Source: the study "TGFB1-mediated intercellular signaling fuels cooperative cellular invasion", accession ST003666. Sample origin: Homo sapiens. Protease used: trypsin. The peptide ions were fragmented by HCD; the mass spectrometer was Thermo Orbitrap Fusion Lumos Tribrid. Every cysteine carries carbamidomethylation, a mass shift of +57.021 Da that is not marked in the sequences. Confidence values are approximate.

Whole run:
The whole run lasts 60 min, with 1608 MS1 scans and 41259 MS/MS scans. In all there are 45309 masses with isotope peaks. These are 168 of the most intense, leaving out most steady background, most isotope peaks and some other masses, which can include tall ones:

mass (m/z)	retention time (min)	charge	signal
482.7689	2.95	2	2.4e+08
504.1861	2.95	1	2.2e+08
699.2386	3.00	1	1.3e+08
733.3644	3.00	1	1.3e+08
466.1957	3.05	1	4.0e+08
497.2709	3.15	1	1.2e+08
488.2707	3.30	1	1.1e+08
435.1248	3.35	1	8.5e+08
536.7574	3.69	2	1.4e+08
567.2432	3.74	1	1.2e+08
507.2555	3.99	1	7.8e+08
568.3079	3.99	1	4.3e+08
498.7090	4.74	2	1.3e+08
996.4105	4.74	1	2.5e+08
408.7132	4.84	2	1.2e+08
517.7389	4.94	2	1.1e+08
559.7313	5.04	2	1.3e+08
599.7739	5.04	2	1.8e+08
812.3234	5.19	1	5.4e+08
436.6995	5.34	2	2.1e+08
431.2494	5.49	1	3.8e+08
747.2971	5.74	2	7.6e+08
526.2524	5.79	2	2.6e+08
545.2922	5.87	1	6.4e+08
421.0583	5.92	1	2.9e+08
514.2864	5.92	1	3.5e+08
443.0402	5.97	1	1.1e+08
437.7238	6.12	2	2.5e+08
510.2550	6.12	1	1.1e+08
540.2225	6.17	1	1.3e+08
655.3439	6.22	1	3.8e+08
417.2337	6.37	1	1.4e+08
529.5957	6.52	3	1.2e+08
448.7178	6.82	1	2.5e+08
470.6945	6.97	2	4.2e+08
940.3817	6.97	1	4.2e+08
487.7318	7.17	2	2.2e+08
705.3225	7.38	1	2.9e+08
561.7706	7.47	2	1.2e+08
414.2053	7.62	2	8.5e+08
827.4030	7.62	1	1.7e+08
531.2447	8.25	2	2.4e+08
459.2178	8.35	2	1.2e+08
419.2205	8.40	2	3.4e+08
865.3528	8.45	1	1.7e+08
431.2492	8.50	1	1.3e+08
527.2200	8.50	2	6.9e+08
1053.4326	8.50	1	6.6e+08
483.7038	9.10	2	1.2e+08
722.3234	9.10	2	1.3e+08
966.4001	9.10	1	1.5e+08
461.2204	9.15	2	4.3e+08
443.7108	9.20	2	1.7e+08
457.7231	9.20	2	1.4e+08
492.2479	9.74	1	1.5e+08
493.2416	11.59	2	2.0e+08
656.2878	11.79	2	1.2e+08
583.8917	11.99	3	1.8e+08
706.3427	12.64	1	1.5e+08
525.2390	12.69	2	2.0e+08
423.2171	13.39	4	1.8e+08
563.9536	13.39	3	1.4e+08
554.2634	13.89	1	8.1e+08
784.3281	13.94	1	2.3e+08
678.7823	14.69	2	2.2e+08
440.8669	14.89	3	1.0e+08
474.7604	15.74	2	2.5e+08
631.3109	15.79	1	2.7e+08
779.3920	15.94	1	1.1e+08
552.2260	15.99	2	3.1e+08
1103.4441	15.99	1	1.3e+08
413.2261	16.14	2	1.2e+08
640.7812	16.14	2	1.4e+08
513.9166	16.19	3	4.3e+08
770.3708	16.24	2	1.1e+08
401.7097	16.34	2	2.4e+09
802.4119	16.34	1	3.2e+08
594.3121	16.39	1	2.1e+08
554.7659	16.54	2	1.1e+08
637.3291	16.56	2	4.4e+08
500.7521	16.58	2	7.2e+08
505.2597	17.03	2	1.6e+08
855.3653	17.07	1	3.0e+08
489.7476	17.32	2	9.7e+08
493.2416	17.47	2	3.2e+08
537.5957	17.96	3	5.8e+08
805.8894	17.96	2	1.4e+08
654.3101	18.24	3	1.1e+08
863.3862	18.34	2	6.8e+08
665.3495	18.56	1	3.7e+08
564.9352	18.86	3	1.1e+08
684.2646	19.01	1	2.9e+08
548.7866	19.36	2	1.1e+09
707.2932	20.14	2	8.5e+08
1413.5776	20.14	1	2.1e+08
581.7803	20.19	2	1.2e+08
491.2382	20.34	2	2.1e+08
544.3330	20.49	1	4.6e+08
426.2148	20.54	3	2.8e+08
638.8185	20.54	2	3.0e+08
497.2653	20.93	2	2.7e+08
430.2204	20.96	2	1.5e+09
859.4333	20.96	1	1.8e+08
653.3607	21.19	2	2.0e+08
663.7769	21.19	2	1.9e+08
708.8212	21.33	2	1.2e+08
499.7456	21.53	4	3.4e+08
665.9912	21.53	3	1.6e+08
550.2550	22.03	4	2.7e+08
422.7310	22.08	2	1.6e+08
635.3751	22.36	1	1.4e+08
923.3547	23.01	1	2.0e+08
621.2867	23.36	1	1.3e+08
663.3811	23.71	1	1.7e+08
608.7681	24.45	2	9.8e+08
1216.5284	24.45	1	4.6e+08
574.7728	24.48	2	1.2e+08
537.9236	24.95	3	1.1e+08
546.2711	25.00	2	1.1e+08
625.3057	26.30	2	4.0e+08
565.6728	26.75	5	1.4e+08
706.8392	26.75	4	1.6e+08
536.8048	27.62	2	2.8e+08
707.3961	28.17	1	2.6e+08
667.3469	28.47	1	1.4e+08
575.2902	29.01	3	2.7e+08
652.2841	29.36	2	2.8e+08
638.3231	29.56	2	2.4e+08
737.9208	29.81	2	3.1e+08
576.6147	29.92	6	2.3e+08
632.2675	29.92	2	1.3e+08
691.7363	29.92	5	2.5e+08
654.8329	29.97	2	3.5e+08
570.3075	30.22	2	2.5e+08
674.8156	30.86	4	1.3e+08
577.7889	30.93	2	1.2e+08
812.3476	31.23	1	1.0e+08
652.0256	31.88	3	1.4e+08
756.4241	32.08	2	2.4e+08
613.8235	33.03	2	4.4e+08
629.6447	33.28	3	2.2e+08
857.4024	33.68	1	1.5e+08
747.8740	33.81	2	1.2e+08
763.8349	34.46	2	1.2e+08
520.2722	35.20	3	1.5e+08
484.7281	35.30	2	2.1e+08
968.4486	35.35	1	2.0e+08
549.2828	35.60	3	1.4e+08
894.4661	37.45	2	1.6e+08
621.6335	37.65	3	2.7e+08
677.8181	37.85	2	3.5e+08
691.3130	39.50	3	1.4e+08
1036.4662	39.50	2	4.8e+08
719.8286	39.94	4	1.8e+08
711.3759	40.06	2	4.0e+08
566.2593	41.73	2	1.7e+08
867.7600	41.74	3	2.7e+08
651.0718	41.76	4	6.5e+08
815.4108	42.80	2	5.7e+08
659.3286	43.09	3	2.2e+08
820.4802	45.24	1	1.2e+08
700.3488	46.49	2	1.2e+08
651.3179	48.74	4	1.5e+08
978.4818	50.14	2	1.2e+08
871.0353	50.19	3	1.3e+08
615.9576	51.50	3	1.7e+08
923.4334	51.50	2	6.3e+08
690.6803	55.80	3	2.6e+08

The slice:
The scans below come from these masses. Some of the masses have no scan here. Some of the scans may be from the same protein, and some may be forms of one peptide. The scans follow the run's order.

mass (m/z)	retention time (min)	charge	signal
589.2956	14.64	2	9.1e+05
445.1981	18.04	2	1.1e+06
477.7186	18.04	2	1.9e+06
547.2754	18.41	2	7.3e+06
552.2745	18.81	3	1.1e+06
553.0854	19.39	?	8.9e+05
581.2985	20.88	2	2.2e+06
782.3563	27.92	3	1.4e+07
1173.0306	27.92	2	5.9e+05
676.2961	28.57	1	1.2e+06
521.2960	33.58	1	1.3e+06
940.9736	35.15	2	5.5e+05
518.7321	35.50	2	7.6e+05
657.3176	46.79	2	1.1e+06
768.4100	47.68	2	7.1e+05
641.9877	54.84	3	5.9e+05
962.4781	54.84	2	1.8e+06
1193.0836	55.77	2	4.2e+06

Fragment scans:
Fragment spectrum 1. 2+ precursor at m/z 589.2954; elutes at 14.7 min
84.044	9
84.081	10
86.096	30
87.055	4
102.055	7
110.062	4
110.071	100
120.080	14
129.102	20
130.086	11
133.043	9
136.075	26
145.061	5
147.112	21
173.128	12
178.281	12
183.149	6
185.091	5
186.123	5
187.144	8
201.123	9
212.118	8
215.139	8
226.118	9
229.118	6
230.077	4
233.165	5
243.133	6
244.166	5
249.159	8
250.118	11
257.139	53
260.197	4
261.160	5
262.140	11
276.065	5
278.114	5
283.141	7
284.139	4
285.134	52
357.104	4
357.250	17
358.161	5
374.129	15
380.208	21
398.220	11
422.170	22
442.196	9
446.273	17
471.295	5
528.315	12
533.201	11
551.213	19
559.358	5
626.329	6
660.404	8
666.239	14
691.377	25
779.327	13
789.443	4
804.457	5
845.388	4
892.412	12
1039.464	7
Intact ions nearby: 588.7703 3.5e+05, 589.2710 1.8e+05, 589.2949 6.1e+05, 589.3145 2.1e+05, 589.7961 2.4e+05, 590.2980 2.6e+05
Best hit: SGNDIYGNPIK, probability 99%
Matched peaks: {"84.081": "imm. K-NH3", "86.096": "imm. L/I", "87.055": "imm. N", "129.102": "y1-H2O", "130.086": "y1-NH3", "136.075": "imm. Y", "145.061": "b2", "147.112": "y1", "260.197": "y2", "357.104": "b4-NH3", "357.250": "y3", "374.129": "b4", "471.295": "y4", "528.315": "y5", "691.377": "y6", "804.457": "y7"}

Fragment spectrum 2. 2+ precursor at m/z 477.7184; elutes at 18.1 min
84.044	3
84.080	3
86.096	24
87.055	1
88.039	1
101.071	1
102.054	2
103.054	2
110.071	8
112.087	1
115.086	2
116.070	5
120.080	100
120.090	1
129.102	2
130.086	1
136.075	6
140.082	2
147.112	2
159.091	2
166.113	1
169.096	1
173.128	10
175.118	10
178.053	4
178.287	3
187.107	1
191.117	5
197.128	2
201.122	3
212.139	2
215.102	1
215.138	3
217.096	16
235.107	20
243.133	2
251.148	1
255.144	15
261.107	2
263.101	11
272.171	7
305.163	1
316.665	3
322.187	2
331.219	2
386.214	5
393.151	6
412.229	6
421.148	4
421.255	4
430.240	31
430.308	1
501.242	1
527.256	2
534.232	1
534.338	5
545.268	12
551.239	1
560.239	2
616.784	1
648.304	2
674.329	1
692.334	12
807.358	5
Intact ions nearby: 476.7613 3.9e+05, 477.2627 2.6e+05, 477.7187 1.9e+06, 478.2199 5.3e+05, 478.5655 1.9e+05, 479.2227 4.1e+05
Best hit: FDFDGTPR, probability 99%
Matched peaks: {"88.039": "imm. D", "112.087": "imm. R-NH3", "120.080": "imm. F", "175.118": "y1", "235.107": "a2", "255.144": "y2-NH3", "263.101": "b2", "272.171": "y2", "412.229": "y4-H2O", "430.240": "y4", "527.256": "y5-H2O", "545.268": "y5", "674.329": "y6-H2O", "692.334": "y6", "807.358": "y7"}

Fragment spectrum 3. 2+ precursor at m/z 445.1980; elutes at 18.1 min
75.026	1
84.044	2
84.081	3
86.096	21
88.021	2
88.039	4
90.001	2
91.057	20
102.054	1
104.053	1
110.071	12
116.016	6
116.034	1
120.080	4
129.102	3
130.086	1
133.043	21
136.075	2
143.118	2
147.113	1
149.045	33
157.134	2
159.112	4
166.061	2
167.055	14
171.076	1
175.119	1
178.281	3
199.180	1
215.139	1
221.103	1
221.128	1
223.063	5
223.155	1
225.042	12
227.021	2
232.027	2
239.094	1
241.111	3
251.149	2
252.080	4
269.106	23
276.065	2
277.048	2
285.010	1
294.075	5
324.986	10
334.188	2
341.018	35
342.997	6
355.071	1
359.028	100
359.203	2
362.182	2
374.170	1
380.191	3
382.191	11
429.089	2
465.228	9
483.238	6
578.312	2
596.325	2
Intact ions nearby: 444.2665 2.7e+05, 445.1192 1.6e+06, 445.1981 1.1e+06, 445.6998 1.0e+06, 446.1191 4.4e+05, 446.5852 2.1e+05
Best hit: MHITLCD, probability 90%
Matched peaks: {"86.096": "imm. L/I", "88.039": "imm. D", "104.053": "imm. M", "110.071": "imm. H", "116.034": "y1-H2O", "133.043": "imm. C(cam)", "241.111": "a2", "269.106": "b2", "276.065": "y2-H2O", "294.075": "y2", "382.191": "b3", "465.228": "b4-H2O", "483.238": "b4", "578.312": "b5-H2O", "596.325": "b5"}

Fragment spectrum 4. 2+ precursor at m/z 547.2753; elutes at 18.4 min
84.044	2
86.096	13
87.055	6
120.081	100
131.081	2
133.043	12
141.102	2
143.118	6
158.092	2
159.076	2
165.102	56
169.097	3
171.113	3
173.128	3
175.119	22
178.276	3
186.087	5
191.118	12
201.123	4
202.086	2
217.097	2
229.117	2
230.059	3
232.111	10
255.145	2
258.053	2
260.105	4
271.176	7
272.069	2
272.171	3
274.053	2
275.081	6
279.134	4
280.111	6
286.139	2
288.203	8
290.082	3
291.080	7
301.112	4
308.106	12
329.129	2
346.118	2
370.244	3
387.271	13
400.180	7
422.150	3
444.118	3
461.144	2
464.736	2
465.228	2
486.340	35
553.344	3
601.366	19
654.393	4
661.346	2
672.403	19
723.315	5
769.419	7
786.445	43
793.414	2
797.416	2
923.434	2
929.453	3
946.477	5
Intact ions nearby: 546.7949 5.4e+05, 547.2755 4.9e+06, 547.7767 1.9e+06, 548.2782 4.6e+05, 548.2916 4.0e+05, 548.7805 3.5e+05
Best hit: FCNADVVIR, probability 99%
Matched peaks: {"86.096": "imm. L/I", "87.055": "imm. N", "120.081": "imm. F", "133.043": "imm. C(cam)", "158.092": "y1-NH3", "175.119": "y1", "186.087": "int(NA)", "271.176": "y2-NH3", "275.081": "int(CN)", "280.111": "a2", "286.139": "int(ADV)", "288.203": "y2", "301.112": "int(NAD)", "308.106": "b2", "346.118": "int(CNA)", "370.244": "y3-NH3", "387.271": "y3", "400.180": "int(NADV)", "422.150": "b3", "461.144": "int(CNAD)", "464.736": "y8-H2O^2", "465.228": "y8-NH3^2", "486.340": "y4", "601.366": "y5", "654.393": "y6-H2O", "672.403": "y6", "769.419": "y7-NH3", "786.445": "y7", "929.453": "y8-NH3", "946.477": "y8"}

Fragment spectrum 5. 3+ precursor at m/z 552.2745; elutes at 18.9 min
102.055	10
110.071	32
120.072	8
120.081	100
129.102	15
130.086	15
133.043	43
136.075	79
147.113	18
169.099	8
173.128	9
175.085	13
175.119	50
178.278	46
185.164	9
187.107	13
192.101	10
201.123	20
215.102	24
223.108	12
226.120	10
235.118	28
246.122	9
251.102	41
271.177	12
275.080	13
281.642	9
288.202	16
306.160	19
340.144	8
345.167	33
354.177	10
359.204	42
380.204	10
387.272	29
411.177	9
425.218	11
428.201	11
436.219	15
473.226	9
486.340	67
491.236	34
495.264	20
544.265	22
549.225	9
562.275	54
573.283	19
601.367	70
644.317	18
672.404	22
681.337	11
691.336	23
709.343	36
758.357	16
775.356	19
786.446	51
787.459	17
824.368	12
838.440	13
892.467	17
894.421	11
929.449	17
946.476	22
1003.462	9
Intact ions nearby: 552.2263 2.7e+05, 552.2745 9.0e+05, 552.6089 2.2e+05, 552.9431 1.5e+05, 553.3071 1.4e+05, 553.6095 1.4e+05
Against scan 4, this peptide measures about 561.27 Da heavier. Shared peaks include that scan's y1, y2, y3, y4, y5, y6, y7 and y8.
Best hit: HPQQAFCNADVVIR, probability 99%
Matched peaks: {"110.071": "imm. H", "120.081": "imm. F", "133.043": "imm. C(cam)", "175.119": "y1", "187.107": "int(DV-CO)", "215.102": "int(DV)", "226.120": "int(PQ)", "235.118": "b2", "246.122": "b4^2", "271.177": "y2-NH3", "275.080": "int(CN)", "281.642": "b5^2", "288.202": "y2", "345.167": "b3-H2O", "354.177": "int(PQQ)", "387.272": "y3", "473.226": "b4-H2O", "486.340": "y4", "491.236": "b4", "544.265": "b5-H2O", "562.275": "b5", "601.367": "y5", "672.404": "y6", "691.336": "b6-H2O", "709.343": "b6", "786.446": "y7", "929.449": "y8-NH3", "946.476": "y8"}

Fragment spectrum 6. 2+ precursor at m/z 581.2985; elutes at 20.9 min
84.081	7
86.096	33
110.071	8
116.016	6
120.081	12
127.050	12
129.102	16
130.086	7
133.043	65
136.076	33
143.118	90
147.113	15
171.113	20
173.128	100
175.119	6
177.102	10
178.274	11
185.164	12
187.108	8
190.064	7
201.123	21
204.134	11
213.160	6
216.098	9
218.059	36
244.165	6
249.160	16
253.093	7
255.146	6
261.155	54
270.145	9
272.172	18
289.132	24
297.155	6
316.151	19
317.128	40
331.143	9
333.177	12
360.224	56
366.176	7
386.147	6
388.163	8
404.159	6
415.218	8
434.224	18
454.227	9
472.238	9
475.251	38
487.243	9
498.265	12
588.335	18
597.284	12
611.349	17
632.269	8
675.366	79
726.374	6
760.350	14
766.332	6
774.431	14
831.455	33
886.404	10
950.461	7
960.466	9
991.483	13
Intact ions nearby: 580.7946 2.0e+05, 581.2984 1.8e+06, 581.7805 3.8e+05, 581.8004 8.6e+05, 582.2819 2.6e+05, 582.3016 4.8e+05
Best hit: AVCGVSLDVGGK, probability 99%
Matched peaks: {"84.081": "imm. K-NH3", "86.096": "imm. L/I", "129.102": "y1-H2O", "130.086": "y1-NH3", "133.043": "imm. C(cam)", "143.118": "a2", "147.113": "y1", "171.113": "b2", "173.128": "int(SL-CO)", "187.108": "y2-NH3", "190.064": "int(CG-CO)", "201.123": "int(SL)", "204.134": "y2", "218.059": "int(CG)", "261.155": "y3", "316.151": "int(SLD)", "317.128": "int(VCG)", "331.143": "b3", "360.224": "y4", "388.163": "b4", "404.159": "int(CGVS)", "415.218": "int(VSLD)", "475.251": "y5", "588.335": "y6", "675.366": "y7", "774.431": "y8", "831.455": "y9", "991.483": "y10"}

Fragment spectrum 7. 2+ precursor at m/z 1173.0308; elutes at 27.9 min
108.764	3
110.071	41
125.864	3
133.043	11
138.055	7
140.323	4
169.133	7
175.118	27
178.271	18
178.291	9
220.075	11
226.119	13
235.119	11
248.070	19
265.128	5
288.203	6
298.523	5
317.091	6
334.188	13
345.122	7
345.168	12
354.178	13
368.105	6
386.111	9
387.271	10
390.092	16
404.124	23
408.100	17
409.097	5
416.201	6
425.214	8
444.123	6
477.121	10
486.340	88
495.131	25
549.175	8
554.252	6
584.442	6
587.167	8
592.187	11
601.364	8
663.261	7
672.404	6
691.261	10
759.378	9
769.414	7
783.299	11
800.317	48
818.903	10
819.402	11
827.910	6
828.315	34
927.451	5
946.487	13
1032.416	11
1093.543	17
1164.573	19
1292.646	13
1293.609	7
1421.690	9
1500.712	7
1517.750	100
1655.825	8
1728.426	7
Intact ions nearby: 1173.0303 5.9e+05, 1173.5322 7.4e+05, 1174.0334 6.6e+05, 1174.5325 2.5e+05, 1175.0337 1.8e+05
Against scan 5, this peptide measures about 690.25 Da heavier. Recurring here: scan 5's y1, y2, y3, y4, y5, y6 and y8.
Best hit: CSCSPVHPQQAFCNADVVIR, probability 99%
Matched peaks: {"110.071": "imm. H", "133.043": "a1", "175.118": "y1", "220.075": "a2", "226.119": "int(PQ)", "235.119": "int(HP)", "248.070": "b2", "288.203": "y2", "334.188": "int(PVH)", "345.122": "int(CSP)", "354.178": "int(PQQ)", "387.271": "y3", "390.092": "b3-H2O", "408.100": "b3", "425.214": "int(PQQA)", "477.121": "b4-H2O", "486.340": "y4", "495.131": "b4", "592.187": "b5", "601.364": "y5", "663.261": "a6", "672.404": "y6", "691.261": "b6", "759.378": "y13^2", "769.414": "y7-NH3", "800.317": "a7", "818.903": "y14-H2O^2", "819.402": "y14-NH3^2", "827.910": "y14^2", "828.315": "b7", "946.487": "y8", "1093.543": "y9", "1164.573": "y10", "1292.646": "y11", "1500.712": "y13-NH3", "1517.750": "y13"}

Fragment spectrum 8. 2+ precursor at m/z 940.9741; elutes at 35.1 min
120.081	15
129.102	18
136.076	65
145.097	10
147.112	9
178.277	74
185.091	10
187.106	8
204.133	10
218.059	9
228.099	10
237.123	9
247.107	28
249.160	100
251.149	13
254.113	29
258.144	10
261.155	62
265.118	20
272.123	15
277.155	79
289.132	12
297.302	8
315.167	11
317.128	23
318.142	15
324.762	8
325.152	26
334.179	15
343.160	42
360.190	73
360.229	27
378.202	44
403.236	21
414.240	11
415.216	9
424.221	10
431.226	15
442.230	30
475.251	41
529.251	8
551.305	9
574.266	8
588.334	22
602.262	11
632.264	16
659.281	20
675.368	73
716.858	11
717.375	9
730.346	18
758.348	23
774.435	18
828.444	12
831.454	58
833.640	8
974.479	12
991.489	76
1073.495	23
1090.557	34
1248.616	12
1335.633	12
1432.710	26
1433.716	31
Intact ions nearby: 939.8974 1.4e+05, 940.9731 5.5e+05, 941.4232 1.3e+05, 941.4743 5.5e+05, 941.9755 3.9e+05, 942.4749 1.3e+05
Against scan 6, the neutral mass is about 719.35 Da heavier. Shared peaks include that scan's y2, y3, y5, y6, y7, y8, y9 and y10.
Best hit: IYTAPSSAVCGVSLDVGGK, probability 99%
Matched peaks: {"129.102": "y1-H2O", "136.076": "imm. Y", "147.112": "y1", "185.091": "int(PS)", "187.106": "y2-NH3", "204.133": "y2", "218.059": "int(CG)", "237.123": "int(YT-CO)", "247.107": "int(YT-H2O)", "249.160": "a2", "254.113": "int(PSS-H2O)", "258.144": "int(SAV)", "261.155": "y3", "265.118": "int(YT)", "272.123": "int(PSS)", "277.155": "b2", "317.128": "int(VCG)", "343.160": "int(APSS)", "360.190": "b3-H2O", "378.202": "b3", "415.216": "int(VSLD)", "431.226": "b4-H2O", "442.230": "int(PSSAV)", "475.251": "y5", "588.334": "y6", "602.262": "int(PSSAVC)", "675.368": "y7", "716.858": "y15^2", "774.435": "y8", "831.454": "y9", "991.489": "y10", "1090.557": "y11", "1248.616": "y13", "1432.710": "y15", "1433.716": "y15 M+1"}

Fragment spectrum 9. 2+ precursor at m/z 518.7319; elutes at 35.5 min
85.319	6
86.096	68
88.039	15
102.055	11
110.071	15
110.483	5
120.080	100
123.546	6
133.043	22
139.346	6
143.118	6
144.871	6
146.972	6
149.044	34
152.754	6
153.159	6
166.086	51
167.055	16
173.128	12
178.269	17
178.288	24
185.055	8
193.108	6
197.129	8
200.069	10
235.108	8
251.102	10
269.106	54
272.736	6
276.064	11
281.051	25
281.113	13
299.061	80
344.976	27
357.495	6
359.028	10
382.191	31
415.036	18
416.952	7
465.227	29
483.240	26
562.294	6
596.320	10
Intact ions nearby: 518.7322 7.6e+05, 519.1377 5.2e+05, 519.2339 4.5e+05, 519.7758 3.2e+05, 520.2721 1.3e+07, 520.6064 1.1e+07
Compared with scan 3, this peptide measures about 147.07 Da heavier. Shared peaks include scan 3's b2, b3, b4 and b5.
Best hit: MHITLCDF, probability 99%
Matched peaks: {"86.096": "imm. L/I", "88.039": "imm. D", "110.071": "imm. H", "120.080": "imm. F", "133.043": "imm. C(cam)", "166.086": "y1", "269.106": "b2", "276.064": "int(CD)", "281.113": "y2", "382.191": "b3", "465.227": "b4-H2O", "483.240": "b4", "596.320": "b5"}

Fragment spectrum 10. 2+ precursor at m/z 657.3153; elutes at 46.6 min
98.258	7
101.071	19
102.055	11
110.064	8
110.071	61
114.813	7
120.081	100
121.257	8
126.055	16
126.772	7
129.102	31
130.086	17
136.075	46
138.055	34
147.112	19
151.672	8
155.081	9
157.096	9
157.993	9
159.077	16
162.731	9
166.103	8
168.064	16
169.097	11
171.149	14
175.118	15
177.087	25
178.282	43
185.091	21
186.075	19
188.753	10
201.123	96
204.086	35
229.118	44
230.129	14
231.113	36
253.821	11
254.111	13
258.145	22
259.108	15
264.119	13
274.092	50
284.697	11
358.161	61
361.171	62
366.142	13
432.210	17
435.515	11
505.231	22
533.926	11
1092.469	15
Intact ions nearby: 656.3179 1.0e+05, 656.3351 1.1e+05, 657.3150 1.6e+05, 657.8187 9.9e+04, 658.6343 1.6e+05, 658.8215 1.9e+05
Best hit: DIEFIYTAPSSA, probability 99%
Matched peaks: {"102.055": "imm. E", "120.081": "imm. F", "136.075": "imm. Y", "157.096": "int(PS-CO)", "159.077": "y2-H2O", "169.097": "int(AP)", "177.087": "y2", "185.091": "int(PS)", "201.123": "a2", "229.118": "b2", "264.119": "y3", "358.161": "b3", "361.171": "y4", "432.210": "y5", "505.231": "b4"}

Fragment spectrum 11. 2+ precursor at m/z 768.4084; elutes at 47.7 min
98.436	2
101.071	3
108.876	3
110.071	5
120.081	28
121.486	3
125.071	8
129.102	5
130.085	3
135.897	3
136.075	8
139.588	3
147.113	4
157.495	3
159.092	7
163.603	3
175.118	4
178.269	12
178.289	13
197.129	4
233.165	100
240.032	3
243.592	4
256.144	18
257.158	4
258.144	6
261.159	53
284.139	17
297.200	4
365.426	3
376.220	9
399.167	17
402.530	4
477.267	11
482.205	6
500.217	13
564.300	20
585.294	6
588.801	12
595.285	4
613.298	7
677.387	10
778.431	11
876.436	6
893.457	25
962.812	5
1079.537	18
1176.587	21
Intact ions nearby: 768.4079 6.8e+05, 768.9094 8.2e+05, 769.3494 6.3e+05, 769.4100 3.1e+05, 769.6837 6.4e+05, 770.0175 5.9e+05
Best hit: FIVPWDTLSTTQK, probability 99%
Matched peaks: {"101.071": "imm. Q", "120.081": "imm. F", "129.102": "y1-H2O", "130.085": "y1-NH3", "147.113": "y1", "159.092": "imm. W", "197.129": "int(VP)", "233.165": "a2", "256.144": "int(PW-CO)", "258.144": "y2-NH3", "261.159": "b2", "284.139": "int(PW)", "376.220": "y3", "399.167": "int(PWD)", "477.267": "y4", "500.217": "int(PWDT)", "564.300": "y5", "588.801": "y10^2", "613.298": "int(PWDTL)", "677.387": "y6", "778.431": "y7", "876.436": "y8-NH3", "893.457": "y8", "1079.537": "y9", "1176.587": "y10"}

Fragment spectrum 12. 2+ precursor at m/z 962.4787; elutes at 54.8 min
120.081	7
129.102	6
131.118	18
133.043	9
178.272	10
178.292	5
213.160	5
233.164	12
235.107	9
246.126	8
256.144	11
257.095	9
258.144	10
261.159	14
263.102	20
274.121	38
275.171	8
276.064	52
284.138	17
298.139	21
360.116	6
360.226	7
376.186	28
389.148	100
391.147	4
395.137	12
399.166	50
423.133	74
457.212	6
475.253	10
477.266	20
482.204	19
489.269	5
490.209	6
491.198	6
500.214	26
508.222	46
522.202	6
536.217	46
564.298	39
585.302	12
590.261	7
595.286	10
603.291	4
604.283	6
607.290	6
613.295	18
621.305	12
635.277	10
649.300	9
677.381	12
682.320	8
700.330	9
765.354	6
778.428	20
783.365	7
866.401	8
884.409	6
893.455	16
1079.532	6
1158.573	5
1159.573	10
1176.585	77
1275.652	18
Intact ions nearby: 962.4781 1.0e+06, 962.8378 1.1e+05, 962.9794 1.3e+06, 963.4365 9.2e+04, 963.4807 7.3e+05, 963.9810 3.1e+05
Against scan 11, this peptide measures about 388.14 Da heavier. The peaks in common include scan 11's y4, y5, y6, y7, y8, y9 and y10. Shifted by that mass: that scan's b2 to 649.300 (b5 here).
Best hit: LCDFIVPWDTLSTTQK, probability 99%
Matched peaks: {"120.081": "imm. F", "129.102": "y1-H2O", "133.043": "imm. C(cam)", "213.160": "int(IV)", "233.164": "int(FI-CO)", "235.107": "int(DF-CO)", "246.126": "a2", "256.144": "int(PW-CO)", "258.144": "y2-NH3", "261.159": "int(FI)", "263.102": "int(DF)", "274.121": "b2", "275.171": "y2", "276.064": "int(CD)", "284.138": "int(PW)", "360.226": "int(FIV)", "376.186": "int(DFI)", "389.148": "b3", "399.166": "int(PWD)", "423.133": "int(CDF)", "475.253": "int(DFIV)", "477.266": "y4", "500.214": "int(PWDT)", "508.222": "a4", "536.217": "b4", "564.298": "y5", "613.295": "int(PWDTL)", "621.305": "a5", "649.300": "b5", "677.381": "y6", "700.330": "int(PWDTLS)", "778.428": "y7", "893.455": "y8", "1079.532": "y9", "1158.573": "y10-H2O", "1176.585": "y10", "1275.652": "y11"}

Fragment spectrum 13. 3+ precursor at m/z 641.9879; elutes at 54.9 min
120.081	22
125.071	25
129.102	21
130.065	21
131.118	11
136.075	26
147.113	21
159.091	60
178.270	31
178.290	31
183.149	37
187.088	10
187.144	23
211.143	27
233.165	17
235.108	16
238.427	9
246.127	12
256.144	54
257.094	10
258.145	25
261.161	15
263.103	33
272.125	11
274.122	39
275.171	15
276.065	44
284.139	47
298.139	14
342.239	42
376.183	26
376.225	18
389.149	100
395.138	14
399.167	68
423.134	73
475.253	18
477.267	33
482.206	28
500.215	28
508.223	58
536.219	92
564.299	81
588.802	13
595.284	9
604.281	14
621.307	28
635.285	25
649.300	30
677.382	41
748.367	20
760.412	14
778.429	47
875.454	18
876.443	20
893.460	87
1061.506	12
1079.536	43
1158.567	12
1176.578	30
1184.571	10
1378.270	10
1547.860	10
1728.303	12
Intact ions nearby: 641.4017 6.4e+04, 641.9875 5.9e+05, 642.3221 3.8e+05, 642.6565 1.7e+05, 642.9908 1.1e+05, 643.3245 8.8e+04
The same neutral mass as scan 12, in a different charge state and at about the same time. The peaks in common include scan 12's y2, y4, y5, y6, y7, y8, y9 and y10.
Best hit: LCDFIVPWDTLSTTQK, probability 99%
Matched peaks: {"120.081": "imm. F", "129.102": "y1-H2O", "147.113": "y1", "159.091": "imm. W", "233.165": "int(FI-CO)", "235.108": "int(DF-CO)", "246.127": "a2", "256.144": "int(PW-CO)", "258.145": "y2-NH3", "261.161": "int(FI)", "263.103": "int(DF)", "274.122": "b2", "275.171": "y2", "276.065": "int(CD)", "284.139": "int(PW)", "389.149": "b3", "399.167": "int(PWD)", "423.134": "int(CDF)", "475.253": "int(DFIV)", "477.267": "y4", "500.215": "int(PWDT)", "508.223": "a4", "536.219": "b4", "564.299": "y5", "588.802": "y10^2", "621.307": "a5", "649.300": "b5", "677.382": "y6", "748.367": "b6", "760.412": "y7-H2O", "778.429": "y7", "875.454": "y8-H2O", "893.460": "y8", "1079.536": "y9", "1158.567": "y10-H2O", "1176.578": "y10"}

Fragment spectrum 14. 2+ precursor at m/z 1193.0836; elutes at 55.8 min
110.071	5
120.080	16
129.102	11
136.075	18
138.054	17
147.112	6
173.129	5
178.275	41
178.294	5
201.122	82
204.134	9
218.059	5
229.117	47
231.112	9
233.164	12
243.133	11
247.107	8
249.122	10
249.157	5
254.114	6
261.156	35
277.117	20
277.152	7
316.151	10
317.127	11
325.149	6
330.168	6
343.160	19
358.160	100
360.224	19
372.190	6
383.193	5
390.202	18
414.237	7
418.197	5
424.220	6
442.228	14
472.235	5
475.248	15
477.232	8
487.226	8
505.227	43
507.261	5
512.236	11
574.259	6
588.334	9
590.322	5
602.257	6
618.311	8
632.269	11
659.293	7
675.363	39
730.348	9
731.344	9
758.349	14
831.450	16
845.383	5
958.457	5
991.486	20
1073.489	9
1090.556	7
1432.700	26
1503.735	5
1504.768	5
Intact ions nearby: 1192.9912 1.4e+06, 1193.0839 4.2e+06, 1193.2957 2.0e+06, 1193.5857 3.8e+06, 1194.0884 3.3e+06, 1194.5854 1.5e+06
Relative to scan 8, the neutral mass is about 504.22 Da heavier. Shared peaks include that scan's y3, y5, y6, y7, y9, y10, y11 and y15.
Best hit: DIEFIYTAPSSAVCGVSLDVGGK, probability 99%
Matched peaks: {"120.080": "imm. F", "129.102": "y1-H2O", "136.075": "imm. Y", "147.112": "y1", "201.122": "a2", "204.134": "y2", "218.059": "int(CG)", "229.117": "b2", "243.133": "int(IE)", "249.122": "int(EF-CO)", "249.157": "int(IY-CO)", "261.156": "y3", "277.117": "int(EF)", "277.152": "int(IY)", "316.151": "int(SLD)", "317.127": "int(VCG)", "330.168": "a3", "343.160": "int(APSS)", "358.160": "b3", "360.224": "y4", "372.190": "int(IEF-H2O)", "390.202": "int(IEF)", "424.220": "int(FIY)", "442.228": "int(PSSAV)", "475.248": "y5", "477.232": "a4", "505.227": "b4", "588.334": "y6", "602.257": "int(PSSAVC)", "618.311": "b5", "675.363": "y7", "831.450": "y9", "991.486": "y10", "1090.556": "y11", "1432.700": "y15", "1503.735": "y16"}

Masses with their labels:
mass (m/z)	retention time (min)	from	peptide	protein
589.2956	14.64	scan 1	SGNDIYGNPIK	TIMP2
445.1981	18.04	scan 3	MHITLCD	TIMP2
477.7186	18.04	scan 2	FDFDGTPR	PSMA7
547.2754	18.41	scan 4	FCNADVVIR	TIMP2
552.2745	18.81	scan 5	HPQQAFCNADVVIR	TIMP2
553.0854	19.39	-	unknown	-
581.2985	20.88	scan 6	AVCGVSLDVGGK	TIMP2
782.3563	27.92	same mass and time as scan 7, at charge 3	CSCSPVHPQQAFCNADVVIR	TIMP2
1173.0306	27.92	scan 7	CSCSPVHPQQAFCNADVVIR	TIMP2
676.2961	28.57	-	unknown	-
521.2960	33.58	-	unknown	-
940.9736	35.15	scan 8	IYTAPSSAVCGVSLDVGGK	TIMP2
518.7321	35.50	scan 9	MHITLCDF	TIMP2
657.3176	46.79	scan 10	DIEFIYTAPSSA	TIMP2
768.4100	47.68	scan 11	FIVPWDTLSTTQK	TIMP2
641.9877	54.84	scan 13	LCDFIVPWDTLSTTQK	TIMP2
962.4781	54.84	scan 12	LCDFIVPWDTLSTTQK	TIMP2
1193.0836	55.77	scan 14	DIEFIYTAPSSAVCGVSLDVGGK	TIMP2

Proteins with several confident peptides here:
- Scans 1, 3, 4, 5, 6, 7, 8, 9, 10, 11, 12, 13 and 14: 12 peptides of Metalloproteinase inhibitor 2 (TIMP2, P16035). These scans cover residues 27-46, 57-67, 85-107 and 122-141 of its 220 residues.